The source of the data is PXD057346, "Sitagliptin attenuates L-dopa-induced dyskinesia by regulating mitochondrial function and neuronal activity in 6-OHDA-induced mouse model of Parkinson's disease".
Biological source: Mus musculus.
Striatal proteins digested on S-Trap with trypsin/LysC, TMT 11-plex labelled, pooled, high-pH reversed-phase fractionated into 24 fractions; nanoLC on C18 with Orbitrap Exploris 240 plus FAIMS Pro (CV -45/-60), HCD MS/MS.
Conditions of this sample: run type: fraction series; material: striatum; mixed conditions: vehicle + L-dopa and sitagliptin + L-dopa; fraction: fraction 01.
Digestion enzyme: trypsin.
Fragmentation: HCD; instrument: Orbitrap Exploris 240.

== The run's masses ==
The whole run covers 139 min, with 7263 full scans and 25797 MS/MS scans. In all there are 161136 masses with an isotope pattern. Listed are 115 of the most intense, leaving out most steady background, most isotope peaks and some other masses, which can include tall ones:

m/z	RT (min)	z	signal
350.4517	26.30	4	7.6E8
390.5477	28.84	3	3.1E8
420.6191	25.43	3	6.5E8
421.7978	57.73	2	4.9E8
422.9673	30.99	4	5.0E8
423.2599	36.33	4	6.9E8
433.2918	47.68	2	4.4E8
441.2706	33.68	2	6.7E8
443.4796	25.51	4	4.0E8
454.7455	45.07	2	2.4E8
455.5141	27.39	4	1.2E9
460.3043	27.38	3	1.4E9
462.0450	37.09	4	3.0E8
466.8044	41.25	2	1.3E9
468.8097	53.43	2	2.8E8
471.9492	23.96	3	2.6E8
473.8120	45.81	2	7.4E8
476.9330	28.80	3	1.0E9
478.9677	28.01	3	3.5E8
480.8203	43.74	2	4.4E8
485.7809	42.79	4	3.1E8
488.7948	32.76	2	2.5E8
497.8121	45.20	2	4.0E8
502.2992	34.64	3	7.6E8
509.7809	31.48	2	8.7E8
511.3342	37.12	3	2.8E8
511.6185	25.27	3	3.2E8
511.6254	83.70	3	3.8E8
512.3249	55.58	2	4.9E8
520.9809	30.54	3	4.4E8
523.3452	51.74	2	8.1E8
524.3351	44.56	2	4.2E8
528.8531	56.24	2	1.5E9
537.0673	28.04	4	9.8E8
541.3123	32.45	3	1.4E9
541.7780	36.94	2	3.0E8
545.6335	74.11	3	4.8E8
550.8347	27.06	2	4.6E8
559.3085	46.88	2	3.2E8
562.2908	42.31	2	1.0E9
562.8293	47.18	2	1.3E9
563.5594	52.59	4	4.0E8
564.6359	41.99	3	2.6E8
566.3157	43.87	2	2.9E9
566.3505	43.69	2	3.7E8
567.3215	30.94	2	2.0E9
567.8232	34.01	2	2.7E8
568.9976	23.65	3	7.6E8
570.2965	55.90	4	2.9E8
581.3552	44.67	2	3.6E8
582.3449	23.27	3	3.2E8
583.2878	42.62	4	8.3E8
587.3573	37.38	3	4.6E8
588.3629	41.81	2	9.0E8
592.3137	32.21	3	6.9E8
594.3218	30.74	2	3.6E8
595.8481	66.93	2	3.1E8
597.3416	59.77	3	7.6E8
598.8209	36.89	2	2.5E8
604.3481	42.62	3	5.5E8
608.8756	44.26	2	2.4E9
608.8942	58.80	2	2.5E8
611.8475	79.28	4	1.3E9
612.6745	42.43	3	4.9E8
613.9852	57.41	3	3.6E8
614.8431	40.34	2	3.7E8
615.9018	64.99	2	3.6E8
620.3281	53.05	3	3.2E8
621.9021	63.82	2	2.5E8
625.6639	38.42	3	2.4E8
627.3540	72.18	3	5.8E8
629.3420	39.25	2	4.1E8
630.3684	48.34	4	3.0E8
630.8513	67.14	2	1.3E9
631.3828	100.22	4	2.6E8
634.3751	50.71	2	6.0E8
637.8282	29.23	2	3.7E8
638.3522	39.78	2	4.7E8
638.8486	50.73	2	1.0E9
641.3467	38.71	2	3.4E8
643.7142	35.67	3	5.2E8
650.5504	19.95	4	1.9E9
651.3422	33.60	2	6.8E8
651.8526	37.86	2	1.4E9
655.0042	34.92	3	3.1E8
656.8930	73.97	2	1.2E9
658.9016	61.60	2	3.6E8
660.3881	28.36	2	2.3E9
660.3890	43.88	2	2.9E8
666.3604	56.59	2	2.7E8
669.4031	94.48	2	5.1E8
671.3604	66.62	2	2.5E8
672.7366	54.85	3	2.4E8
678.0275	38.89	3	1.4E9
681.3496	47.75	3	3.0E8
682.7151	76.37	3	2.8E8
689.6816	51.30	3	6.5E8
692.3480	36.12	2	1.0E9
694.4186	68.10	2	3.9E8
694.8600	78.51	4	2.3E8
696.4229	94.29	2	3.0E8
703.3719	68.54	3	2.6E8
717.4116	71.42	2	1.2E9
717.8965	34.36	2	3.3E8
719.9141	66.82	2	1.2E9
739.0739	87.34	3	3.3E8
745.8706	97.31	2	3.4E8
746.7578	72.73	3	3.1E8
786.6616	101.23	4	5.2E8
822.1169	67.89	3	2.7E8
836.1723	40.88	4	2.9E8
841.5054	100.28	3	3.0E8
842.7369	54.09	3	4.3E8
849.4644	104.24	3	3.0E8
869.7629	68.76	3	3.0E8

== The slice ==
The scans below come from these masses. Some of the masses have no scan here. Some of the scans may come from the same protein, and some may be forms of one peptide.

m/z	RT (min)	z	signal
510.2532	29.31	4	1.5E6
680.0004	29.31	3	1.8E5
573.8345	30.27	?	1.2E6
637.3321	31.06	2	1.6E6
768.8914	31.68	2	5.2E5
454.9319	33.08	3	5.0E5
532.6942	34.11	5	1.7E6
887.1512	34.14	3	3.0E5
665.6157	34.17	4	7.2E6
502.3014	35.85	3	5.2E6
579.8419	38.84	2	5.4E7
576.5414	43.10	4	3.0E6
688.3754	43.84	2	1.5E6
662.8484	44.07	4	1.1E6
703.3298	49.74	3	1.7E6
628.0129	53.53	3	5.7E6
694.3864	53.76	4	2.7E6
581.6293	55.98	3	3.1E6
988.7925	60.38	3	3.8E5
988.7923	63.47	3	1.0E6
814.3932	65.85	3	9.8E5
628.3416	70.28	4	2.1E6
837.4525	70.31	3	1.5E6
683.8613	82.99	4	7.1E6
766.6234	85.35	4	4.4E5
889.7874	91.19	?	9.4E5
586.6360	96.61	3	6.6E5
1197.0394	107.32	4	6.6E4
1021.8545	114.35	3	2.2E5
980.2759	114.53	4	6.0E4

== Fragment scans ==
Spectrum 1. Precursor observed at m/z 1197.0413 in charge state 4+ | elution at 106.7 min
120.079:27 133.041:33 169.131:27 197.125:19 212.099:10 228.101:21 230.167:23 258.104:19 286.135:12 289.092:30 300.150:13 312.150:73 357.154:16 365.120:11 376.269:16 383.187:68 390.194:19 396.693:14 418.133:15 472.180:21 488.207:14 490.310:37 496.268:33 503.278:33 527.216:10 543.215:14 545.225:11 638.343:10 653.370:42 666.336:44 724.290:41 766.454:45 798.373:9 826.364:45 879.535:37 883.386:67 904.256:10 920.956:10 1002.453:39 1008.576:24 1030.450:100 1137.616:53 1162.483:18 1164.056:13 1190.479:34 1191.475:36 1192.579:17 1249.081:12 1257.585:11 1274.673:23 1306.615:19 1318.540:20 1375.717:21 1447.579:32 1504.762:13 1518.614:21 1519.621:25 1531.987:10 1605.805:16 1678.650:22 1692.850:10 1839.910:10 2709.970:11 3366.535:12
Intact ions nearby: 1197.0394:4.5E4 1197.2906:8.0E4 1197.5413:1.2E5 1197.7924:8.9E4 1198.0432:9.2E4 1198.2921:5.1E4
Suggested sequence: (+229.16)-C(+57.02)IYC(+57.02)GFC(+57.02)QEAC(+57.02)PVDAIVEGPNFEFSTETHEELLYNK(+229.16) [0.99]
Source protein: NADH dehydrogenase [ubiquinone] iron-sulfur protein 8, mitochondrial (Ndufs8, Q8K3J1)
Fragment matches: 376.269 y1 | 490.310 y2 | 653.370 y3 | 766.454 y4 | 879.535 y5 | 1008.576 y6 | 1137.616 y7 | 1274.673 y8 | 1375.717 y9 | 1504.762 y10 | 1605.805 y11 | 1692.850 y12 | 1839.910 y13 | 1164.056 y17++ | 1306.615 y20++ | 390.194 b1 | 503.278 b2 | 666.336 b3 | 826.364 b4 | 883.386 b5 | 1030.450 b6 | 1190.479 b7 | 1318.540 b8 | 1447.579 b9 | 1518.614 b10 | 1678.650 b11 | 638.343 a3 | 798.373 a4 | 1002.453 a6 | 1162.483 a7 | 169.131 int(PV-CO) | 197.125 int(PV) | 212.099 int(PN) | 258.104 int(QE) | 286.135 int(VDA) | 289.092 int(C(+57.02)Q) | 300.150 int(DAI) | 312.150 int(PVD) | 357.154 int(C(+57.02)PV) | 365.120 int(C(+57.02)GF) | 383.187 int(PVDA) | 418.133 int(C(+57.02)QE) | 472.180 int(C(+57.02)PVD) | 488.207 int(PNFE) | 496.268 int(PVDAI) | 120.079 Imm-F | 133.041 Imm-C(cam) | 230.167 cleaved tag | 1191.475 b7 M+1 | 1519.621 b10 M+1

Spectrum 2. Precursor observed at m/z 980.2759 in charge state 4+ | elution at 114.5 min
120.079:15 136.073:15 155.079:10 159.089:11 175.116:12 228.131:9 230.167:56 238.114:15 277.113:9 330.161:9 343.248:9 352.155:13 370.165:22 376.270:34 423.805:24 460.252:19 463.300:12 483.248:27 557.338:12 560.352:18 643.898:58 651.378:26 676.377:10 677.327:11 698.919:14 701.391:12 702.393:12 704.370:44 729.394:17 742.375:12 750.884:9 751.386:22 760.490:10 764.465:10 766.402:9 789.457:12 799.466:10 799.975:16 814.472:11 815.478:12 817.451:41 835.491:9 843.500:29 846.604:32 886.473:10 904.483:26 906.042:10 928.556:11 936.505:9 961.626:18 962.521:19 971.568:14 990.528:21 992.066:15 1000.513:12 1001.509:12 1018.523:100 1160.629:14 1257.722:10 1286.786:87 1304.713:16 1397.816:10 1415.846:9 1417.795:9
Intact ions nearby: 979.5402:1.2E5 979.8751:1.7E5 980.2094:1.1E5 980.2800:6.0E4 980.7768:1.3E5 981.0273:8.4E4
Suggested sequence: (+229.16)-ETPFLSNPGTNLVFEDEISALQPEVDK(+229.16)LK(+229.16) [0.90]
Source protein: 5'-nucleotidase (Nt5e, Q61503)
Fragment matches: 376.270 y1 | 846.604 y3 | 423.805 y3++ | 961.626 y4 | 1286.786 y7 | 643.898 y7++ | 764.465 y9++ | 843.500 y11++ | 460.252 b2 | 704.370 b4 | 817.451 b5 | 904.483 b6 | 1018.523 b7 | 1397.816 y8-NH3 | 698.919 y8-H2O++ | 886.473 b6-H2O | 1000.513 b7-H2O | 676.377 a4 | 789.457 a5 | 990.528 a7 | 155.079 int(PG) | 228.131 int(NL) | 277.113 int(FE) | 330.161 int(EIS) | 370.165 int(NPGT) | 483.248 int(PGTNL) | 701.391 int(EVDK(+229.16)) | 120.079 Imm-F | 230.167 cleaved tag | 1001.509 b7-H2O M+1

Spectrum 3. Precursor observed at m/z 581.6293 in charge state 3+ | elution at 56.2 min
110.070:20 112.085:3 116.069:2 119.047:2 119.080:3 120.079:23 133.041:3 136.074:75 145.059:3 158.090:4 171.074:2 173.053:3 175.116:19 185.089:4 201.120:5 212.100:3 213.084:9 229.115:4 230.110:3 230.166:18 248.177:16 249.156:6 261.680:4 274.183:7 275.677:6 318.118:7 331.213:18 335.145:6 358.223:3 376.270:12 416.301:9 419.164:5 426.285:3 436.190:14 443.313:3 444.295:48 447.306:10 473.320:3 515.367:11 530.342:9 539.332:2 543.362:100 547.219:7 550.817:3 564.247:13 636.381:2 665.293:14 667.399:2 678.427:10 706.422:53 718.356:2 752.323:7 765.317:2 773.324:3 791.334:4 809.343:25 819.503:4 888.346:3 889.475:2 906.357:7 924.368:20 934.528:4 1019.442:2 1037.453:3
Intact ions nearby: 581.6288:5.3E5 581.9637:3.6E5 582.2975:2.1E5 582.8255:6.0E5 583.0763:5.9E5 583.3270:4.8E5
Suggested sequence: (+229.16)-TIVYLDGSTQTC(+57.02)R [0.99]
Source protein: 5'-nucleotidase (Nt5e, Q61503)
Fragment matches: 175.116 y1 | 335.145 y2 | 436.190 y3 | 564.247 y4 | 665.293 y5 | 752.323 y6 | 809.343 y7 | 924.368 y8 | 1037.453 y9 | 331.213 b1 | 444.295 b2 | 543.362 b3 | 706.422 b4 | 819.503 b5 | 934.528 b6 | 158.090 y1-NH3 | 318.118 y2-NH3 | 419.164 y3-NH3 | 547.219 y4-NH3 | 791.334 y7-H2O | 906.357 y8-H2O | 1019.442 y9-H2O | 426.285 b2-H2O | 416.301 a2 | 515.367 a3 | 678.427 a4 | 145.059 int(GS) | 173.053 int(DG) | 201.120 int(LD-CO) | 212.100 int(TQ-H2O) | 229.115 int(LD) | 230.110 int(TQ) | 112.085 Imm-R-NH3 | 133.041 Imm-C(cam) | 136.074 Imm-Y | 230.166 cleaved tag

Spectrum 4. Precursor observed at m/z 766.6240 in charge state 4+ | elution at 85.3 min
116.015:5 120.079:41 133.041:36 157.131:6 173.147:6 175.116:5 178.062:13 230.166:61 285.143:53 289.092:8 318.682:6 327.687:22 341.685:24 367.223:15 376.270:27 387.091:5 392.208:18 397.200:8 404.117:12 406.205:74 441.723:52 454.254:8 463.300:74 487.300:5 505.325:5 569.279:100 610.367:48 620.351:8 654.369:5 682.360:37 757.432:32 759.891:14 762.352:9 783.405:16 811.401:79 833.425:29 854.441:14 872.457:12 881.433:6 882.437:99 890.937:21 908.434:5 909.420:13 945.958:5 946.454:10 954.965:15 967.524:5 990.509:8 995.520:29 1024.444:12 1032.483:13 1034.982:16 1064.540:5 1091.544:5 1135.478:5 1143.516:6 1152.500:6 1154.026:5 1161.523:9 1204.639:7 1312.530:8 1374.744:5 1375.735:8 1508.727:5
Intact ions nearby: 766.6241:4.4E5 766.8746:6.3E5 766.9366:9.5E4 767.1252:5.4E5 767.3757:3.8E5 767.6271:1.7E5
Suggested sequence: (+229.16)-HSDLEALC(+57.02)QDFK(+229.16)EC(+57.02)DFFSK(+229.16) [0.99]
Source protein: Bridge-like lipid transfer protein family member 3B (Bltp3b, A2RSJ4)
Fragment matches: 376.270 y1 | 463.300 y2 | 610.367 y3 | 757.432 y4 | 872.457 y5 | 1032.483 y6 | 1161.523 y7 | 759.891 y8++ | 833.425 y9++ | 890.937 y10++ | 954.965 y11++ | 1034.982 y12++ | 367.223 b1 | 454.254 b2 | 569.279 b3 | 285.143 b3++ | 682.360 b4 | 341.685 b4++ | 811.401 b5 | 406.205 b5++ | 882.437 b6 | 441.723 b6++ | 995.520 b7 | 1154.026 b15++ | 854.441 y5-H2O | 1143.516 y7-H2O | 945.958 y11-H2O++ | 946.454 y11-NH3++ | 397.200 b5-H2O++ | 654.369 a4 | 783.405 a5 | 967.524 a7 | 289.092 int(C(+57.02)Q) | 404.117 int(C(+57.02)QD) | 487.300 int(K(+229.16)E) | 505.325 int(FK(+229.16)) | 620.351 int(DFK(+229.16)) | 762.352 int(K(+229.16)EC(+57.02)D) | 120.079 Imm-F | 133.041 Imm-C(cam) | 230.166 cleaved tag

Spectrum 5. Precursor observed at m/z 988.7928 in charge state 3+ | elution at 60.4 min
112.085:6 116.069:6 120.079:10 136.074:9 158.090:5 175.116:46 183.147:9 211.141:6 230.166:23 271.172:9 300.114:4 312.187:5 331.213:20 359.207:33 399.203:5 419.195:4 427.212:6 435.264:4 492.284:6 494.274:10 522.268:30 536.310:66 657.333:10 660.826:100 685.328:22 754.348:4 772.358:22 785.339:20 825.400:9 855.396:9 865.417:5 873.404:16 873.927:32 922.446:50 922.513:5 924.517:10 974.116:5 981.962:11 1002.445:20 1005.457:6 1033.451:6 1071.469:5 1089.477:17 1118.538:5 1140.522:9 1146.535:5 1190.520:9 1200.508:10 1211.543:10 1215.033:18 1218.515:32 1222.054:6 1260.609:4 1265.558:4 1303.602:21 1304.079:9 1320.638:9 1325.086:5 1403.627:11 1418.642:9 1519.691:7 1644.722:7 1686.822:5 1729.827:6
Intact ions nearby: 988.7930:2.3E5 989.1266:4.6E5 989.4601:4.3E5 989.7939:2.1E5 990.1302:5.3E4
Suggested sequence: (+229.16)-EYYSTESEPLTN(+0.98)GGQRPSSDTFLR [0.99]
Source protein: Bridge-like lipid transfer protein family member 3B (Bltp3b, A2RSJ4)
Fragment matches: 175.116 y1 | 435.264 y3 | 536.310 y4 | 825.400 y7 | 922.446 y8 | 1320.638 y12 | 660.826 y12++ | 873.927 y16++ | 981.962 y18++ | 1140.522 y21++ | 1222.054 y22++ | 359.207 b1 | 522.268 b2 | 685.328 b3 | 772.358 b4 | 873.404 b5 | 1002.445 b6 | 1089.477 b7 | 1218.515 b8 | 1644.722 b12 | 1215.033 b20++ | 1265.558 b21++ | 158.090 y1-NH3 | 271.172 y2-NH3 | 1418.642 y13-NH3 | 1519.691 y14-NH3 | 1729.827 y16-NH3 | 865.417 y16-NH3++ | 754.348 b4-H2O | 855.396 b5-H2O | 1071.469 b7-H2O | 1200.508 b8-H2O | 331.213 a1 | 494.274 a2 | 657.333 a3 | 1190.520 a8 | 183.147 int(PL-CO) | 211.141 int(PL) | 312.187 int(PLT) | 399.203 int(GGQR) | 427.212 int(SEPL) | 112.085 Imm-R-NH3 | 120.079 Imm-F | 136.074 Imm-Y | 230.166 cleaved tag

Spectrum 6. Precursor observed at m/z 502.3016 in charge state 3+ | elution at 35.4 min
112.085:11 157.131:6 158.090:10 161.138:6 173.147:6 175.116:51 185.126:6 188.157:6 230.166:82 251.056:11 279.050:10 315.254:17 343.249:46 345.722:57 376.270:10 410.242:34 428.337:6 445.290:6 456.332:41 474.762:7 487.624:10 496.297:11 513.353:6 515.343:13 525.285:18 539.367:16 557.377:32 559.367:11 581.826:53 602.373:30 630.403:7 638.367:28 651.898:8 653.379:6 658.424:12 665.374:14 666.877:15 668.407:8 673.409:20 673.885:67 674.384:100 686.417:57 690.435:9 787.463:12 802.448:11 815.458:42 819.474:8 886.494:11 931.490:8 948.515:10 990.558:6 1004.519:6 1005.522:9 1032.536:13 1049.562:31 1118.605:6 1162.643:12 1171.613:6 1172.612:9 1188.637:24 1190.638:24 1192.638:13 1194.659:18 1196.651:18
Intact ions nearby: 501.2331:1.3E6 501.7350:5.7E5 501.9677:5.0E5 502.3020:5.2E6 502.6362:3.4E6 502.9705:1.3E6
Suggested sequence: (+229.16)-LITEEASK(+229.16)R [0.99]
Source protein: Isocitrate dehydrogenase [NAD] subunit alpha, mitochondrial (Idh3a, Q9D6R2)
Fragment matches: 175.116 y1 | 690.435 y4 | 345.722 y4++ | 819.474 y5 | 410.242 y5++ | 948.515 y6 | 474.762 y6++ | 1049.562 y7 | 525.285 y7++ | 1162.643 y8 | 581.826 y8++ | 343.249 b1 | 456.332 b2 | 557.377 b3 | 686.417 b4 | 815.458 b5 | 886.494 b6 | 158.090 y1-NH3 | 515.343 y2-NH3 | 602.373 y3-NH3 | 673.409 y4-NH3 | 802.448 y5-NH3 | 931.490 y6-NH3 | 1032.536 y7-NH3 | 539.367 b3-H2O | 668.407 b4-H2O | 315.254 a1 | 428.337 a2 | 658.424 a4 | 787.463 a5 | 496.297 precursor-H2O+++ | 445.290 int(SK(+229.16)) | 112.085 Imm-R-NH3 | 230.166 cleaved tag

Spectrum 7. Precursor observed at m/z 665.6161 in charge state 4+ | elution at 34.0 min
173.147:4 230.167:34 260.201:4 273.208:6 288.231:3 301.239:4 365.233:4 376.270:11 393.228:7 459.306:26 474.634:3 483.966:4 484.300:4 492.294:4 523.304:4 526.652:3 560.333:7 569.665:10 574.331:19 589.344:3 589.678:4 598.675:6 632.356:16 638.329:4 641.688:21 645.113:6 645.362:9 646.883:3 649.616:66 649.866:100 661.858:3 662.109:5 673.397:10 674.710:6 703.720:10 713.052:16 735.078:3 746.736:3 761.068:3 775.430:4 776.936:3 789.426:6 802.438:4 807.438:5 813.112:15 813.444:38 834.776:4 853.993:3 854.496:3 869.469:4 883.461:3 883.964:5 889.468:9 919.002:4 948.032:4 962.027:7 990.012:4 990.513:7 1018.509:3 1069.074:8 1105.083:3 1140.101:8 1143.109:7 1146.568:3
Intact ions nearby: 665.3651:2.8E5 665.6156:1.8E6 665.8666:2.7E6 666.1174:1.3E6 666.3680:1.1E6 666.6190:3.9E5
Suggested sequence: (+229.16)-YVNK(+229.16)K(+229.16)EQESEVDM(+15.99)K(+229.16) [0.99]
Source protein: NADH dehydrogenase [ubiquinone] iron-sulfur protein 8, mitochondrial (Ndufs8, Q8K3J1)
Fragment matches: 376.270 y1 | 523.304 y2 | 638.329 y3 | 393.228 b1 | 492.294 b2 | 483.966 b6+++ | 526.652 b7+++ | 853.993 b8++ | 569.665 b8+++ | 598.675 b9+++ | 962.027 b10++ | 641.688 b10+++ | 674.710 b11+++ | 1069.074 b12++ | 713.052 b12+++ | 459.306 y2-CH4SO | 574.331 y3-CH4SO | 673.397 y4-CH4SO | 802.438 y5-CH4SO | 889.468 y6-CH4SO | 1018.509 y7-CH4SO | 1146.568 y8-CH4SO | 365.233 a1 | 649.616 precursor-CH4SO++++ | 230.167 cleaved tag | 484.300 b6+++ M+1 | 649.866 precursor-CH4SO++++ M+1 | 854.496 b8++ M+1

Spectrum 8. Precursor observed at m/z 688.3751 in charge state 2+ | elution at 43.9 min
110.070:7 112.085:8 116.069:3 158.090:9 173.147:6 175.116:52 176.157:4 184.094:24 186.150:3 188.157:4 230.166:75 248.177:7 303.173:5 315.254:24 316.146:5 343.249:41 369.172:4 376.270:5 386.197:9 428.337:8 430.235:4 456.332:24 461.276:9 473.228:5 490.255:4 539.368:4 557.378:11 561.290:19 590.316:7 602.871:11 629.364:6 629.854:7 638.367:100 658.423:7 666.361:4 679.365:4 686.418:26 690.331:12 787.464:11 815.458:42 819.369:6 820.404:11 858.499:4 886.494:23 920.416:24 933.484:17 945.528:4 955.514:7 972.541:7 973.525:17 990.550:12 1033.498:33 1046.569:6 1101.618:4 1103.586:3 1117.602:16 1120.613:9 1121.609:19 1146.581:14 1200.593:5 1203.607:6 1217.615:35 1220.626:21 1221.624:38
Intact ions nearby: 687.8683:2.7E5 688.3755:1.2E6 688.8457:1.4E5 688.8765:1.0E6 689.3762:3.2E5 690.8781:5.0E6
Against scan 6, the neutral mass is about 129.15 Da lighter. Shared peaks include that scan's b1, b2, b3, b4, b5, b6 and y1. Shifted by that mass: that scan's y4 to 561.290, y5 to 690.331, y6 to 819.369, y7 to 920.416, y8 to 1033.498.
Suggested sequence: (+229.16)-LITEEASK(+100.02)R [0.90]
Source protein: Isocitrate dehydrogenase [NAD] subunit alpha, mitochondrial (Idh3a, Q9D6R2)
Fragment matches: 175.116 y1 | 490.255 y3 | 561.290 y4 | 690.331 y5 | 819.369 y6 | 920.416 y7 | 1033.498 y8 | 343.249 b1 | 456.332 b2 | 557.378 b3 | 686.418 b4 | 815.458 b5 | 886.494 b6 | 973.525 b7 | 158.090 y1-NH3 | 386.197 y2-NH3 | 473.228 y3-NH3 | 539.368 b3-H2O | 955.514 b7-H2O | 315.254 a1 | 428.337 a2 | 658.423 a4 | 787.464 a5 | 858.499 a6 | 945.528 a7 | 679.365 precursor-H2O++ | 316.146 int(SK(+100.02)) | 112.085 Imm-R-NH3 | 230.166 cleaved tag

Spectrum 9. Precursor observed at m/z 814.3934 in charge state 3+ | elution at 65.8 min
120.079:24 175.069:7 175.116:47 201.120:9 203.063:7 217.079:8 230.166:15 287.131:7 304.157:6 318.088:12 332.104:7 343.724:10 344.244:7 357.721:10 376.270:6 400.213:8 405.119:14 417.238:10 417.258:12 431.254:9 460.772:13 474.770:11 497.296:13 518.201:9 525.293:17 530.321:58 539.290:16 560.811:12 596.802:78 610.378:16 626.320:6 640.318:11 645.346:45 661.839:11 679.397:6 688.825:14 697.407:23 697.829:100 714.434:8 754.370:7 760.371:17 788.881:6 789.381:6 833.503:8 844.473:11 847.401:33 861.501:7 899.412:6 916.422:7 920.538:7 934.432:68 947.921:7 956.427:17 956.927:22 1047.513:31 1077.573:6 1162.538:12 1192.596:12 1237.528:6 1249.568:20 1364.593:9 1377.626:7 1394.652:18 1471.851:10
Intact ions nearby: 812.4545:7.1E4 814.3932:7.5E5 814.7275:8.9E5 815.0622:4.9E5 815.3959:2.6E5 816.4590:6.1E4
Suggested sequence: (+229.16)-RQLSFSEDSDLSSDDILER [0.99]
Source protein: [F-actin]-monooxygenase MICAL3 (Mical3, Q8CJ19)
Fragment matches: 175.116 y1 | 304.157 y2 | 417.238 y3 | 530.321 y4 | 645.346 y5 | 760.371 y6 | 847.401 y7 | 934.432 y8 | 1047.513 y9 | 1162.538 y10 | 1249.568 y11 | 1364.593 y12 | 714.434 b4 | 357.721 b4++ | 861.501 b5 | 431.254 b5++ | 474.770 b6++ | 1077.573 b7 | 539.290 b7++ | 1192.596 b8 | 596.802 b8++ | 640.318 b9++ | 1394.652 b10 | 697.829 b10++ | 754.370 b11++ | 956.427 b15++ | 287.131 y2-NH3 | 400.213 y3-NH3 | 916.422 y8-H2O | 497.296 b2-NH3 | 610.378 b3-NH3 | 697.407 b4-NH3 | 844.473 b5-NH3 | 1377.626 b10-NH3 | 688.825 b10-H2O++ | 788.881 b12-H2O++ | 947.921 b15-NH3++ | 833.503 a5 | 175.069 int(SS) | 201.120 int(LS) | 203.063 int(DS) | 217.079 int(SE) | 318.088 int(DSD) | 332.104 int(SED) | 405.119 int(SSDD) | 120.079 Imm-F | 230.166 cleaved tag | 789.381 b12-H2O++ M+1 | 956.927 b15++ M+1

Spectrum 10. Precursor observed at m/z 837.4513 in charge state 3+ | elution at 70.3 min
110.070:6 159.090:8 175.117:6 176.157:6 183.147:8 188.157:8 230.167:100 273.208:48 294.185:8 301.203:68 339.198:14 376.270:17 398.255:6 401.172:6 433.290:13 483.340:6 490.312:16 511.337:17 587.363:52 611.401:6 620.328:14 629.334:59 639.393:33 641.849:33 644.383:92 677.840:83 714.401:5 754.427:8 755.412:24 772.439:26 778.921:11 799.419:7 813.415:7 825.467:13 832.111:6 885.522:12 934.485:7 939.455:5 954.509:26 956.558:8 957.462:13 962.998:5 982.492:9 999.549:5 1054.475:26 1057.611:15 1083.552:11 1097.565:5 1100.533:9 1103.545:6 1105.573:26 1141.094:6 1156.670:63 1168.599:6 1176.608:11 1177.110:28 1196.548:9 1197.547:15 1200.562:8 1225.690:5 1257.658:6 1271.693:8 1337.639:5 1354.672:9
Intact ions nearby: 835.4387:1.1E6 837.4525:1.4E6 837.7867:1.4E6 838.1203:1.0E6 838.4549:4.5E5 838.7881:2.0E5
Suggested sequence: (+229.16)-APIQWEERN(+0.98)VTAIQGPGGK(+229.16) [0.99]
Source protein: Isocitrate dehydrogenase [NAD] subunit alpha, mitochondrial (Idh3a, Q9D6R2)
Fragment matches: 376.270 y1 | 433.290 y2 | 490.312 y3 | 587.363 y4 | 294.185 y4++ | 644.383 y5 | 772.439 y6 | 885.522 y7 | 956.558 y8 | 1057.611 y9 | 1156.670 y10 | 1271.693 y11 | 714.401 y12++ | 778.921 y13++ | 1105.573 y18++ | 301.203 b1 | 398.255 b2 | 511.337 b3 | 639.393 b4 | 825.467 b5 | 954.509 b6 | 1083.552 b7 | 620.328 b8++ | 1354.672 b9 | 677.840 b9++ | 813.415 b12++ | 755.412 y6-NH3 | 1337.639 b9-NH3 | 273.208 a1 | 483.340 a3 | 611.401 a4 | 339.198 int(PIQ) | 401.172 int(ERN(+0.98)) | 159.090 Imm-W | 230.167 cleaved tag

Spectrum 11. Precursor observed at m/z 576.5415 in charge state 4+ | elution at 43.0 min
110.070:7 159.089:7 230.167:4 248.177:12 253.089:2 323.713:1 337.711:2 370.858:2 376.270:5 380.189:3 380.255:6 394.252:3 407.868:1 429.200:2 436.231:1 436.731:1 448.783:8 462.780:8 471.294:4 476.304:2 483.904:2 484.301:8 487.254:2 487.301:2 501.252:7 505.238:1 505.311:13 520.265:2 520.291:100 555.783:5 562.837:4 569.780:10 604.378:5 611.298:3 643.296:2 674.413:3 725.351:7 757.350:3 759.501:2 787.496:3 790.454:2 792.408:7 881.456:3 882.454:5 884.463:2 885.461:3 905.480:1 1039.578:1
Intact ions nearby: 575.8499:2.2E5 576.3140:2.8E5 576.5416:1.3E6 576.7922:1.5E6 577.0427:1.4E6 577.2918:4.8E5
Suggested sequence: (+229.16)-RK(+100.02)EEEHM(+15.99)IDWVEK(+229.16) [0.80]
Source protein: ATP synthase peripheral stalk subunit b, mitochondrial (Atp5pb, Q9CQQ7), if the peptide is right
Fragment matches: 376.270 y1 | 505.311 y2 | 604.378 y3 | 790.454 y4 | 905.480 y5 | 436.731 b4++ | 501.252 b5++ | 569.780 b6++ | 380.189 b6+++ | 643.296 b7++ | 429.200 b7+++ | 757.350 b9++ | 505.238 b9+++ | 487.301 y2-H2O | 110.070 Imm-H | 159.089 Imm-W | 230.167 cleaved tag

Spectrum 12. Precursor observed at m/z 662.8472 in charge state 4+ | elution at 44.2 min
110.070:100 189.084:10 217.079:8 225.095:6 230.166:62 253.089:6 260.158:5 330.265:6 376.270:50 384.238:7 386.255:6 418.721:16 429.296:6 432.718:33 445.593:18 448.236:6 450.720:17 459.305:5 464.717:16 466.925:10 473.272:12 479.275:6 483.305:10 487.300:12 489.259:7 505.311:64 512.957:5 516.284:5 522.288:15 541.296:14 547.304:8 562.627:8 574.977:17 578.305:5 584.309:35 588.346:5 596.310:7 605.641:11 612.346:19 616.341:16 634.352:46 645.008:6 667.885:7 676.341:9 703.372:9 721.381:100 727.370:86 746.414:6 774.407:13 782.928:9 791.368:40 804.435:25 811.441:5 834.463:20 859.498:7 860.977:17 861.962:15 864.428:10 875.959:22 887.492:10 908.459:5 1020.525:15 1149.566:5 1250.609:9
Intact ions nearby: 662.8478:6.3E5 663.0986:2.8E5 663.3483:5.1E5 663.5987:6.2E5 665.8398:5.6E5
Suggested sequence: (+229.16)-M(+15.99)AVEDHLK(+229.16)TEGELSEEK(+229.16) [0.99]
Source protein: [F-actin]-monooxygenase MICAL3 (Mical3, Q8CJ19)
Fragment matches: 376.270 y1 | 505.311 y2 | 634.352 y3 | 721.381 y4 | 834.463 y5 | 1020.525 y7 | 1149.566 y8 | 1250.609 y9 | 804.435 y10++ | 860.977 y11++ | 448.236 b2 | 547.304 b3 | 676.341 b4 | 791.368 b5 | 464.717 b6++ | 466.925 b8+++ | 562.627 b11+++ | 605.641 b12+++ | 487.300 y2-H2O | 616.341 y3-H2O | 703.372 y4-H2O | 384.238 b2-CH4SO | 483.305 b3-CH4SO | 612.346 b4-CH4SO | 727.370 b5-CH4SO | 864.428 b6-CH4SO | 189.084 int(SE-CO) | 217.079 int(SE) | 225.095 int(DH-CO) | 253.089 int(DH) | 459.305 int(K(+229.16)T) | 588.346 int(K(+229.16)TE) | 110.070 Imm-H | 230.166 cleaved tag

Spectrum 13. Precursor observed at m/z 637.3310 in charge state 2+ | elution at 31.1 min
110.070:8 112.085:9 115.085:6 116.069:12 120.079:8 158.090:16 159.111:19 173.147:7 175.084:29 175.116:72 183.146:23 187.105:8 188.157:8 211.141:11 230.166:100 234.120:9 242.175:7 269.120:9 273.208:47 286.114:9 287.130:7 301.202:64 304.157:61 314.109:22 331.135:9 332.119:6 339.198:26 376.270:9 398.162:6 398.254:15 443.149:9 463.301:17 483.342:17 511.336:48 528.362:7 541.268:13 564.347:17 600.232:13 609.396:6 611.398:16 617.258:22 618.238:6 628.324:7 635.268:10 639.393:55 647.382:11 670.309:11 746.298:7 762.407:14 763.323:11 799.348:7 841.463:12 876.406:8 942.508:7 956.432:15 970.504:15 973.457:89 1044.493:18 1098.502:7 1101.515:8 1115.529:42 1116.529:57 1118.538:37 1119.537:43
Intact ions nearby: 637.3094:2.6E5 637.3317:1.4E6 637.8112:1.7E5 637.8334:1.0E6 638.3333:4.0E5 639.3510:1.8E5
Relative to scan 10, the neutral mass is about 1236.68 Da lighter. Recurring here: scan 10's b1, b2, b3 and b4.
Suggested sequence: (+229.16)-APIQW(+15.99)EER [0.90]
Source protein: Isocitrate dehydrogenase [NAD] subunit alpha, mitochondrial (Idh3a, Q9D6R2)
Fragment matches: 175.116 y1 | 304.157 y2 | 635.268 y4 | 763.323 y5 | 876.406 y6 | 973.457 y7 | 301.202 b1 | 398.254 b2 | 511.336 b3 | 639.393 b4 | 841.463 b5 | 970.504 b6 | 158.090 y1-NH3 | 287.130 y2-NH3 | 617.258 y4-H2O | 618.238 y4-NH3 | 746.298 y5-NH3 | 956.432 y7-NH3 | 273.208 a1 | 483.342 a3 | 611.398 a4 | 942.508 a6 | 628.324 precursor-H2O++ | 183.146 int(PI-CO) | 211.141 int(PI) | 314.109 int(W(+15.99)E-H2O) | 331.135 int(QW(+15.99)) | 332.119 int(W(+15.99)E) | 339.198 int(PIQ) | 541.268 int(PIQW(+15.99)) | 670.309 int(PIQW(+15.99)E) | 799.348 int(PIQW(+15.99)EE) | 112.085 Imm-R-NH3 | 230.166 cleaved tag

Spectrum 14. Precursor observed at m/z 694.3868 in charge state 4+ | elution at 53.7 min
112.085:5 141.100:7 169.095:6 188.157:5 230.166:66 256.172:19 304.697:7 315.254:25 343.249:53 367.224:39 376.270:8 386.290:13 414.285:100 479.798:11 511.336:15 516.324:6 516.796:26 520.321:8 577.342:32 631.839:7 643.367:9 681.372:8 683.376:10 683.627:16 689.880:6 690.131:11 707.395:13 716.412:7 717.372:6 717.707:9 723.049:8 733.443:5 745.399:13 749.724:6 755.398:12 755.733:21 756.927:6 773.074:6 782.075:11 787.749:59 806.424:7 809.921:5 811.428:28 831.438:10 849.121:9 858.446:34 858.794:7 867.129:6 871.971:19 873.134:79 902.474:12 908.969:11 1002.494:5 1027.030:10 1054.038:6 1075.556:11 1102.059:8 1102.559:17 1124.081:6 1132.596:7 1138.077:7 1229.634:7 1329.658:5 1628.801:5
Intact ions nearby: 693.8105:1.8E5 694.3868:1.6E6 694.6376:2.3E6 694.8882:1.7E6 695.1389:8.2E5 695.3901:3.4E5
Suggested sequence: (+229.16)-LAPPPPRTPEQVTEIAN(+0.98)RGGSK(+229.16) [0.99]
Source protein: Mitochondrial import inner membrane translocase subunit TIM50 (Timm50, Q9D880)
Fragment matches: 376.270 y1 | 520.321 y3 | 577.342 y4 | 733.443 y5 | 367.224 y5++ | 516.796 y8++ | 631.839 y10++ | 681.372 y11++ | 745.399 y12++ | 809.921 y13++ | 858.446 y14++ | 908.969 y15++ | 723.049 y18+++ | 1132.596 y19++ | 755.398 y19+++ | 787.749 y20+++ | 811.428 y21+++ | 343.249 b1 | 414.285 b2 | 511.336 b3 | 479.798 b7++ | 643.367 b10++ | 707.395 b11++ | 756.927 b12++ | 871.971 b14++ | 716.412 y5-NH3 | 831.438 y6-NH3 | 902.474 y7-NH3 | 1027.030 y17-NH3++ | 1075.556 y18-NH3++ | 1124.081 y19-NH3++ | 315.254 a1 | 386.290 a2 | 689.880 precursor-H2O++++ | 690.131 precursor-NH3++++ | 141.100 int(AP-CO) | 169.095 int(AP) | 112.085 Imm-R-NH3 | 230.166 cleaved tag | 755.733 y19+++ M+1

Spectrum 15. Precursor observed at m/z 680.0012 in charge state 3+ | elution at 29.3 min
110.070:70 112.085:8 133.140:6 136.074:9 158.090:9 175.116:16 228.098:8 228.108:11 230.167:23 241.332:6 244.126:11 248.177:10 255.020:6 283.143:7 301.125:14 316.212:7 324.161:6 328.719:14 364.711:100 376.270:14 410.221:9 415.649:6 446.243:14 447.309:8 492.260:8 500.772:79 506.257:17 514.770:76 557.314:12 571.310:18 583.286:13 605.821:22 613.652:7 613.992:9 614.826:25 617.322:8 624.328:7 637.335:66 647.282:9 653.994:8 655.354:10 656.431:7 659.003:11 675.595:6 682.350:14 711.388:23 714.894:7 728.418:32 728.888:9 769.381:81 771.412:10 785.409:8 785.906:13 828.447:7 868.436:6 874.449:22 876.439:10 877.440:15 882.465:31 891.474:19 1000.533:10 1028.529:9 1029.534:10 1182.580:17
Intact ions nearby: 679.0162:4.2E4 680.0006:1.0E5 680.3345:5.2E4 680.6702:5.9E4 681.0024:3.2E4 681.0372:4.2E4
Suggested sequence: (+229.16)-NRLDYHISVQNM(+15.99)M(+15.99)R [0.99]
Source protein: ATP synthase peripheral stalk subunit b, mitochondrial (Atp5pb, Q9CQQ7)
Fragment matches: 175.116 y1 | 728.418 b4 | 364.711 b4++ | 891.474 b5 | 446.243 b5++ | 1028.529 b6 | 514.770 b6++ | 571.310 b7++ | 614.826 b8++ | 785.409 b11++ | 158.090 y1-NH3 | 647.282 y10-NH3++ | 711.388 b4-NH3 | 874.449 b5-NH3 | 506.257 b6-NH3++ | 605.821 b8-H2O++ | 655.354 b9-H2O++ | 316.212 a1 | 1000.533 a6 | 301.125 int(YH) | 110.070 Imm-H | 112.085 Imm-R-NH3 | 136.074 Imm-Y | 230.167 cleaved tag | 785.906 b11++ M+1 | 1029.534 b6 M+1

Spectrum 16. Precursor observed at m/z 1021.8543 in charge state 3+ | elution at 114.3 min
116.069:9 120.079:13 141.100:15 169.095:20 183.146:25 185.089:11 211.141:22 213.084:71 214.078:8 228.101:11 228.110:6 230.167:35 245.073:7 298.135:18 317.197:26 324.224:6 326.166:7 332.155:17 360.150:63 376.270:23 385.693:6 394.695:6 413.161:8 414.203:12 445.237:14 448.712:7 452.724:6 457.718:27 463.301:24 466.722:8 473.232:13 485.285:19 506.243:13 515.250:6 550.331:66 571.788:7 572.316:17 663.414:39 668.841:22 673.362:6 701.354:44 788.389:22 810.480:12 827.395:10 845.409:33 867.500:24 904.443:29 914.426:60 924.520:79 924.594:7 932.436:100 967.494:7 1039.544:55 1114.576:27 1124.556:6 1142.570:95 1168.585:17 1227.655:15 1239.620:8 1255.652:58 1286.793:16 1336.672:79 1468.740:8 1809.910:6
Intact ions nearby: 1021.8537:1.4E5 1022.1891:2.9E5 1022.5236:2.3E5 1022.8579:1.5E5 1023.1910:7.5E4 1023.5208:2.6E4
Suggested sequence: (+229.16)-SPASESGSPLLPDFLPAEN(+0.98)GGFLSSK(+229.16) [0.99]
Source protein: Bridge-like lipid transfer protein family member 3B (Bltp3b, A2RSJ4)
Fragment matches: 376.270 y1 | 463.301 y2 | 550.331 y3 | 663.414 y4 | 810.480 y5 | 867.500 y6 | 924.520 y7 | 1039.544 y8 | 1168.585 y9 | 1239.620 y10 | 1336.672 y11 | 668.841 y11++ | 317.197 b1 | 485.285 b3 | 572.316 b4 | 701.354 b5 | 788.389 b6 | 845.409 b7 | 932.436 b8 | 1142.570 b10 | 1255.652 b11 | 827.395 b7-H2O | 914.426 b8-H2O | 1124.556 b10-H2O | 673.362 a5 | 904.443 a8 | 1114.576 a10 | 1227.655 a11 | 141.100 int(PA-CO) | 169.095 int(PA) | 183.146 int(PL-CO) | 185.089 int(SP) | 211.141 int(PL) | 213.084 int(PD) | 245.073 int(EN(+0.98)) | 298.135 int(PAE) | 324.224 int(PLL) | 326.166 int(LPD) | 360.150 int(PDF) | 413.161 int(PAEN(+0.98)) | 473.232 int(LPDF) | 120.079 Imm-F | 230.167 cleaved tag

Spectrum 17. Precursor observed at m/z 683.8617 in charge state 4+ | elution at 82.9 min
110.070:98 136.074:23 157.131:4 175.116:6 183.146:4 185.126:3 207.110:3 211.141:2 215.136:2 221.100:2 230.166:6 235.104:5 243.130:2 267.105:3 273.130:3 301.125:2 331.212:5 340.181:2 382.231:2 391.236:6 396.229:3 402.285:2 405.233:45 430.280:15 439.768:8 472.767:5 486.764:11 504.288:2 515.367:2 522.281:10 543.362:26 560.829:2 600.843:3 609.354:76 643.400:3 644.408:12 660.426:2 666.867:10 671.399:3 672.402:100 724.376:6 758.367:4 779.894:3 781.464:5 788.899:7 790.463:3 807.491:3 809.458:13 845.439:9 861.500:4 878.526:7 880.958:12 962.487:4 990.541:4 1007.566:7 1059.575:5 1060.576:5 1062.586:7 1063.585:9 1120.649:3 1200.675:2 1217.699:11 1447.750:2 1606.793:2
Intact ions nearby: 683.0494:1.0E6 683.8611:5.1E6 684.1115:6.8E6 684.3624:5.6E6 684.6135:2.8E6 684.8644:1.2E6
Suggested sequence: (+229.16)-TVLEHYALEDDPLEAFK(+229.16)QR [0.99]
Source protein: Mitochondrial import inner membrane translocase subunit TIM50 (Timm50, Q9D880)
Fragment matches: 175.116 y1 | 660.426 y3 | 807.491 y4 | 878.526 y5 | 439.768 y5++ | 1007.566 y6 | 504.288 y6++ | 1120.649 y7 | 560.829 y7++ | 1217.699 y8 | 609.354 y8++ | 666.867 y9++ | 1447.750 y10 | 724.376 y10++ | 788.899 y11++ | 845.439 y12++ | 880.958 y13++ | 962.487 y14++ | 331.212 b1 | 430.280 b2 | 543.362 b3 | 672.402 b4 | 809.458 b5 | 405.233 b5++ | 486.764 b6++ | 522.281 b7++ | 758.367 b11++ | 643.400 y3-NH3 | 790.463 y4-NH3 | 861.500 y5-NH3 | 990.541 y6-NH3 | 1200.675 y8-NH3 | 600.843 y8-NH3++ | 779.894 y11-H2O++ | 396.229 b5-H2O++ | 402.285 a2 | 515.367 a3 | 644.408 a4 | 781.464 a5 | 157.131 int(AL-CO) | 183.146 int(PL-CO) | 185.126 int(AL) | 207.110 int(YA-CO) | 211.141 int(PL) | 215.136 int(LE-CO) | 235.104 int(YA) | 243.130 int(LE) | 267.105 int(EH) | 273.130 int(HY-CO) | 301.125 int(HY) | 340.181 int(PLE) | 110.070 Imm-H | 136.074 Imm-Y | 230.166 cleaved tag

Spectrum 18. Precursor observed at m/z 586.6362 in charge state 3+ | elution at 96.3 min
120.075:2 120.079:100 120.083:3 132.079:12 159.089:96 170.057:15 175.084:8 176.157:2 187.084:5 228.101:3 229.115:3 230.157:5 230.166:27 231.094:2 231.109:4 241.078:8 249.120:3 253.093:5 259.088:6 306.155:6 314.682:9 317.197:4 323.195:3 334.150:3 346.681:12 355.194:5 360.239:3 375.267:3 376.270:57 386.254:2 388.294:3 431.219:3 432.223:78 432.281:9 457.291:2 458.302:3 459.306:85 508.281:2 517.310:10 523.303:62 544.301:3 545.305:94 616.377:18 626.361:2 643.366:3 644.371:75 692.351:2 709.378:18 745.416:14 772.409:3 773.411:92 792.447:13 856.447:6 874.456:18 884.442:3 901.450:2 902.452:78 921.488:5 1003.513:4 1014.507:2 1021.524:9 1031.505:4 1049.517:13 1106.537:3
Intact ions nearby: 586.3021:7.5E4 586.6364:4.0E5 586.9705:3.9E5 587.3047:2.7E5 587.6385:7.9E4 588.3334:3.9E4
Suggested sequence: (+229.16)-SDLVEEFWM(+15.99)K(+229.16) [0.99]
Source protein: [F-actin]-monooxygenase MICAL3 (Mical3, Q8CJ19)
Fragment matches: 376.270 y1 | 523.303 y2 | 709.378 y3 | 355.194 y3++ | 856.447 y4 | 317.197 b1 | 432.223 b2 | 545.305 b3 | 644.371 b4 | 773.411 b5 | 902.452 b6 | 1049.517 b7 | 459.306 y2-CH4SO | 692.351 y3-NH3 | 323.195 y3-CH4SO++ | 346.681 y3-NH3++ | 792.447 y4-CH4SO | 921.488 y5-CH4SO | 626.361 b4-H2O | 884.442 b6-H2O | 1031.505 b7-H2O | 517.310 a3 | 616.377 a4 | 745.416 a5 | 874.456 a6 | 1021.524 a7 | 229.115 int(DL) | 231.094 int(EE-CO) | 241.078 int(EE-H2O) | 259.088 int(EE) | 306.155 int(FW-CO) | 334.150 int(FW) | 120.079 Imm-F | 159.089 Imm-W | 230.166 cleaved tag

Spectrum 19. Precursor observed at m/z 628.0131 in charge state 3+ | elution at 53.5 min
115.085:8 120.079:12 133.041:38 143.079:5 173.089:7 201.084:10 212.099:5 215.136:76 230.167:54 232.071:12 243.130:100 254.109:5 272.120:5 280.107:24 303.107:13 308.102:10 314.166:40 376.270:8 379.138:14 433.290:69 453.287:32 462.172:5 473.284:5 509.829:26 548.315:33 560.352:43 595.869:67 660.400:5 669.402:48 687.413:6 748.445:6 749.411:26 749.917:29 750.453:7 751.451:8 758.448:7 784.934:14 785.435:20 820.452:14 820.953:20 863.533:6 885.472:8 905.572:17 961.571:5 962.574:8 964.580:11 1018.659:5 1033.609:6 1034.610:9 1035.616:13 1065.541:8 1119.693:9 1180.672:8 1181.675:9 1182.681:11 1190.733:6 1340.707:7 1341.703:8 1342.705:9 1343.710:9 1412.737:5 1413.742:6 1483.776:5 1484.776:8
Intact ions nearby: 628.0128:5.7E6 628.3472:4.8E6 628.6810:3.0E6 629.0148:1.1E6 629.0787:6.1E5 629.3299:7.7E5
Suggested sequence: IEAAC(+57.02)FATIK(+229.16)DGK(+229.16) [0.99]
Source protein: Isocitrate dehydrogenase [NAD] subunit alpha, mitochondrial (Idh3a, Q9D6R2)
Fragment matches: 376.270 y1 | 433.290 y2 | 548.315 y3 | 905.572 y4 | 453.287 y4++ | 1018.659 y5 | 509.829 y5++ | 1119.693 y6 | 560.352 y6++ | 1190.733 y7 | 595.869 y7++ | 669.402 y8++ | 749.411 y9++ | 784.934 y10++ | 820.452 y11++ | 243.130 b2 | 314.166 b3 | 660.400 y8-H2O++ | 215.136 a2 | 115.085 int(AA-CO) | 143.079 int(AA) | 173.089 int(AT) | 201.084 int(EA) | 232.071 int(AC(+57.02)) | 254.109 int(EAA-H2O) | 272.120 int(EAA) | 280.107 int(C(+57.02)F-CO) | 303.107 int(AAC(+57.02)) | 308.102 int(C(+57.02)F) | 379.138 int(AC(+57.02)F) | 473.284 int(K(+229.16)D) | 687.413 int(TIK(+229.16)D) | 120.079 Imm-F | 133.041 Imm-C(cam) | 230.167 cleaved tag | 749.917 y9++ M+1 | 785.435 y10++ M+1 | 820.953 y11++ M+1

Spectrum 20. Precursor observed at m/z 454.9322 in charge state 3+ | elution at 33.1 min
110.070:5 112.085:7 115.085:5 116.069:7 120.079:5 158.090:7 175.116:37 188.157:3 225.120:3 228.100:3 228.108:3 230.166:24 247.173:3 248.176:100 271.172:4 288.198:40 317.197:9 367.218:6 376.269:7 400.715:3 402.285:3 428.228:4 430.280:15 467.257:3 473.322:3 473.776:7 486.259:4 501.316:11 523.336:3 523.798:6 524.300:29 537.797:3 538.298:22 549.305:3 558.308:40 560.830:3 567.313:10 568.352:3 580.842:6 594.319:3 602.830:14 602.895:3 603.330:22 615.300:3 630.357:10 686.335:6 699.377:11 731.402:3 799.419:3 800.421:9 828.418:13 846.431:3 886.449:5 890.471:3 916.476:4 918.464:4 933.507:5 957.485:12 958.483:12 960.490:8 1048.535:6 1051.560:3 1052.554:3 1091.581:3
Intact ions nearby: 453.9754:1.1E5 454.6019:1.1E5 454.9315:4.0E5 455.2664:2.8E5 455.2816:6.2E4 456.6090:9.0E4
Suggested sequence: not identified

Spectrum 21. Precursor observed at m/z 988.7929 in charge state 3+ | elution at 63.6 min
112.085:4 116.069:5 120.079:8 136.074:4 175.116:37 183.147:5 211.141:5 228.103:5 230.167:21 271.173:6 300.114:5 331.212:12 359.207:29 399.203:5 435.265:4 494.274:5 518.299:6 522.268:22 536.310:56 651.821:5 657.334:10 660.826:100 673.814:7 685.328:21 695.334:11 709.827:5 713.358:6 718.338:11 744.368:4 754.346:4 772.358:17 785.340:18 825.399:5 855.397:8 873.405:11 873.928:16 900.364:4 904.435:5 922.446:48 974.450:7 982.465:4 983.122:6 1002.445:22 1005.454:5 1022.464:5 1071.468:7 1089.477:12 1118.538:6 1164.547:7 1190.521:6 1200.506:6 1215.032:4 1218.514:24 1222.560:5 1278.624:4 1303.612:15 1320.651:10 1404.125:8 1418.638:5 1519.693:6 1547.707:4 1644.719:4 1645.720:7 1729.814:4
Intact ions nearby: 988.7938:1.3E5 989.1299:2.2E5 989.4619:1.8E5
The same precursor as scan 5, but 3 min later. Recurring here: that scan's y1, y3, y4, y7, y8, y12, y12++ and y16++.
Suggested sequence: (+229.16)-EYYSTESEPLTN(+0.98)GGQRPSSDTFLR [0.99]
Source protein: Bridge-like lipid transfer protein family member 3B (Bltp3b, A2RSJ4)
Fragment matches: 175.116 y1 | 435.265 y3 | 536.310 y4 | 825.399 y7 | 922.446 y8 | 1320.651 y12 | 660.826 y12++ | 718.338 y13++ | 873.928 y16++ | 359.207 b1 | 522.268 b2 | 685.328 b3 | 772.358 b4 | 873.405 b5 | 1002.445 b6 | 1089.477 b7 | 1218.514 b8 | 1644.719 b12 | 1215.032 b20++ | 271.173 y2-NH3 | 518.299 y4-H2O | 904.435 y8-H2O | 1303.612 y12-NH3 | 651.821 y12-H2O++ | 1418.638 y13-NH3 | 709.827 y13-NH3++ | 1519.693 y14-NH3 | 1729.814 y16-NH3 | 754.346 b4-H2O | 855.397 b5-H2O | 1071.468 b7-H2O | 1200.506 b8-H2O | 331.212 a1 | 494.274 a2 | 657.334 a3 | 744.368 a4 | 974.450 a6 | 1190.521 a8 | 983.122 precursor-NH3+++ | 183.147 int(PL-CO) | 211.141 int(PL) | 399.203 int(GGQR) | 112.085 Imm-R-NH3 | 120.079 Imm-F | 136.074 Imm-Y | 230.167 cleaved tag | 1645.720 b12 M+1

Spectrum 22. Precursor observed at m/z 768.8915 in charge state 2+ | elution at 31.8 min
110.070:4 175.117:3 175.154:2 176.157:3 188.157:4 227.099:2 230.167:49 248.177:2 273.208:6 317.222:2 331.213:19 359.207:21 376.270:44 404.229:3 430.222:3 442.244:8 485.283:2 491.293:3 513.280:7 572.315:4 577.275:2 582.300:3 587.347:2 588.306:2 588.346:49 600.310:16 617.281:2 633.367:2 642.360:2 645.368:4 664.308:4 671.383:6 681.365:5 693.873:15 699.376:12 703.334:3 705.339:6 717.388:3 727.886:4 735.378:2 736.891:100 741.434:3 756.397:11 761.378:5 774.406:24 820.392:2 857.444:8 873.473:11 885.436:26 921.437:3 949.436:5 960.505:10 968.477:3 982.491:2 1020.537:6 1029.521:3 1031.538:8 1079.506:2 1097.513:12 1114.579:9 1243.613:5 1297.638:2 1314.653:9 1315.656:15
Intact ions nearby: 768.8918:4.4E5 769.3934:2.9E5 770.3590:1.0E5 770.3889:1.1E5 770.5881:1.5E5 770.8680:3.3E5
Suggested sequence: (+229.16)-EM(+15.99)ASVGEPDK(+229.16) [0.99]
Source protein: [F-actin]-monooxygenase MICAL3 (Mical3, Q8CJ19)
Fragment matches: 376.270 y1 | 491.293 y2 | 588.346 y3 | 717.388 y4 | 774.406 y5 | 873.473 y6 | 960.505 y7 | 1031.538 y8 | 359.207 b1 | 577.275 b3 | 664.308 b4 | 820.392 b6 | 949.436 b7 | 699.376 y4-H2O | 756.397 y5-H2O | 1114.579 y9-CH4SO | 442.244 b2-CH4SO | 513.280 b3-CH4SO | 600.310 b4-CH4SO | 885.436 b7-CH4SO | 982.491 b8-CH4SO | 1097.513 b9-CH4SO | 331.213 a1 | 921.437 a7 | 736.891 precursor-CH4SO++ | 230.167 cleaved tag

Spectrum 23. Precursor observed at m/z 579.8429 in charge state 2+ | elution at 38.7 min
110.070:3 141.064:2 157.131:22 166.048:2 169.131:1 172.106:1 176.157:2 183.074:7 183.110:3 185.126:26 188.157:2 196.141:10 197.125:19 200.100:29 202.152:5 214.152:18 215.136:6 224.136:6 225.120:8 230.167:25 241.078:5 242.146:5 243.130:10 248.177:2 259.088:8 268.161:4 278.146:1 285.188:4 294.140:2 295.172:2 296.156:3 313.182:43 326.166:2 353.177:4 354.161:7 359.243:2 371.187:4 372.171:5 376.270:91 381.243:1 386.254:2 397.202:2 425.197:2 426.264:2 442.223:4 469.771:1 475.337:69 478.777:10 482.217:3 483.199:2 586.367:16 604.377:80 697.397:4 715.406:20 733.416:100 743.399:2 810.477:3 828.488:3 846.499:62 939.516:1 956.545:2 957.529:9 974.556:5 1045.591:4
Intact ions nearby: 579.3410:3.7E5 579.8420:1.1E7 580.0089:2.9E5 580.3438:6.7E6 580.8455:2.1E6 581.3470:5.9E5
Suggested sequence: IAQLEEVK(+229.16) [0.99]
Source protein: ATP synthase peripheral stalk subunit b, mitochondrial (Atp5pb, Q9CQQ7)
Fragment matches: 376.270 y1 | 475.337 y2 | 604.377 y3 | 733.416 y4 | 846.499 y5 | 974.556 y6 | 1045.591 y7 | 185.126 b2 | 313.182 b3 | 426.264 b4 | 359.243 y1-NH3 | 586.367 y3-H2O | 715.406 y4-H2O | 828.488 y5-H2O | 956.545 y6-H2O | 957.529 y6-NH3 | 478.777 y6-H2O++ | 295.172 b3-H2O | 296.156 b3-NH3 | 157.131 a2 | 285.188 a3 | 172.106 int(AQ-CO) | 200.100 int(AQ) | 214.152 int(QL-CO) | 215.136 int(LE-CO) | 225.120 int(LE-H2O) | 241.078 int(EE-H2O) | 242.146 int(QL) | 243.130 int(LE) | 259.088 int(EE) | 353.177 int(QLE-H2O) | 354.161 int(LEE-H2O) | 371.187 int(QLE) | 372.171 int(LEE) | 442.223 int(AQLE) | 230.167 cleaved tag

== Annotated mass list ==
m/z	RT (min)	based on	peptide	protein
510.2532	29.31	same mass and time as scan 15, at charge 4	(+229.16)-NRLDYHISVQNM(+15.99)M(+15.99)R	Atp5pb
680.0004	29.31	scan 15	(+229.16)-NRLDYHISVQNM(+15.99)M(+15.99)R	Atp5pb
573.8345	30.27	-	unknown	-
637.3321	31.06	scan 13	(+229.16)-APIQW(+15.99)EER	Idh3a
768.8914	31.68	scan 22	(+229.16)-EM(+15.99)ASVGEPDK(+229.16)	Mical3
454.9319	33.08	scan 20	unknown	-
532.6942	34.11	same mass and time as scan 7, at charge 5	(+229.16)-YVNK(+229.16)K(+229.16)EQESEVDM(+15.99)K(+229.16)	Ndufs8
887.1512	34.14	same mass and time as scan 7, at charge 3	(+229.16)-YVNK(+229.16)K(+229.16)EQESEVDM(+15.99)K(+229.16)	Ndufs8
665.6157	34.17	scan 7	(+229.16)-YVNK(+229.16)K(+229.16)EQESEVDM(+15.99)K(+229.16)	Ndufs8
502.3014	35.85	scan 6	(+229.16)-LITEEASK(+229.16)R	Idh3a
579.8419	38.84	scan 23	IAQLEEVK(+229.16)	Atp5pb
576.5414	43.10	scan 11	(+229.16)-RK(+100.02)EEEHM(+15.99)IDWVEK(+229.16) (uncertain)	Atp5pb, if the peptide is right
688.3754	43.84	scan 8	(+229.16)-LITEEASK(+100.02)R	Idh3a
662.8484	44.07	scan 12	(+229.16)-M(+15.99)AVEDHLK(+229.16)TEGELSEEK(+229.16)	Mical3
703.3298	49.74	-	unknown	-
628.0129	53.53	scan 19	IEAAC(+57.02)FATIK(+229.16)DGK(+229.16)	Idh3a
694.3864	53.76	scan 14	(+229.16)-LAPPPPRTPEQVTEIAN(+0.98)RGGSK(+229.16)	Timm50
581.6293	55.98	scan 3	(+229.16)-TIVYLDGSTQTC(+57.02)R	Nt5e
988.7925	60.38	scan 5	(+229.16)-EYYSTESEPLTN(+0.98)GGQRPSSDTFLR	Bltp3b
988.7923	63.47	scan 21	(+229.16)-EYYSTESEPLTN(+0.98)GGQRPSSDTFLR	Bltp3b
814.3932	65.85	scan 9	(+229.16)-RQLSFSEDSDLSSDDILER	Mical3
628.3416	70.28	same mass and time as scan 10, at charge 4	(+229.16)-APIQWEERN(+0.98)VTAIQGPGGK(+229.16)	Idh3a
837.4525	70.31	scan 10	(+229.16)-APIQWEERN(+0.98)VTAIQGPGGK(+229.16)	Idh3a
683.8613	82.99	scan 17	(+229.16)-TVLEHYALEDDPLEAFK(+229.16)QR	Timm50
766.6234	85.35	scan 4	(+229.16)-HSDLEALC(+57.02)QDFK(+229.16)EC(+57.02)DFFSK(+229.16)	Bltp3b
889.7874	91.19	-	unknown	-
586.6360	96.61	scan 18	(+229.16)-SDLVEEFWM(+15.99)K(+229.16)	Mical3
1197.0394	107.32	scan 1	(+229.16)-C(+57.02)IYC(+57.02)GFC(+57.02)QEAC(+57.02)PVDAIVEGPNFEFSTETHEELLYNK(+229.16)	Ndufs8
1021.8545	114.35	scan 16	(+229.16)-SPASESGSPLLPDFLPAEN(+0.98)GGFLSSK(+229.16)	Bltp3b
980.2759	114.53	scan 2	(+229.16)-ETPFLSNPGTNLVFEDEISALQPEVDK(+229.16)LK(+229.16)	Nt5e

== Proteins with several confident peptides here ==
- Scans 1 and 7: 2 peptides of NADH dehydrogenase [ubiquinone] iron-sulfur protein 8, mitochondrial (Ndufs8, Q8K3J1). These scans cover residues 38-51 and 152-187 of its 212 residues.
- Scans 2 and 3: 2 peptides of 5'-nucleotidase (Nt5e, Q61503). These scans cover residues 182-210 and 344-356 of its 576 residues.
- Scans 4, 5, 16 and 21: 3 peptides of Bridge-like lipid transfer protein family member 3B (Bltp3b, A2RSJ4). These scans cover residues 620-638, 771-794 and 883-908 of its 1457 residues.
- Scans 6, 8, 10, 13 and 19: 4 peptides of Isocitrate dehydrogenase [NAD] subunit alpha, mitochondrial (Idh3a, Q9D6R2). These scans cover residues 59-77, 170-178 and 327-339 of its 366 residues.
- Scans 9, 12, 18 and 22: 4 peptides of [F-actin]-monooxygenase MICAL3 (Mical3, Q8CJ19). These scans cover residues 600-609, 1319-1328, 1780-1798 and 1929-1945 of its 1993 residues.
- Scans 14 and 17: 2 peptides of Mitochondrial import inner membrane translocase subunit TIM50 (Timm50, Q9D880). These scans cover residues 26-47 and 296-314 of its 353 residues.
- Scans 15 and 23: 2 peptides of ATP synthase peripheral stalk subunit b, mitochondrial (Atp5pb, Q9CQQ7). These scans cover residues 132-139 and 195-208 of its 256 residues. Scan 11 may belong here too.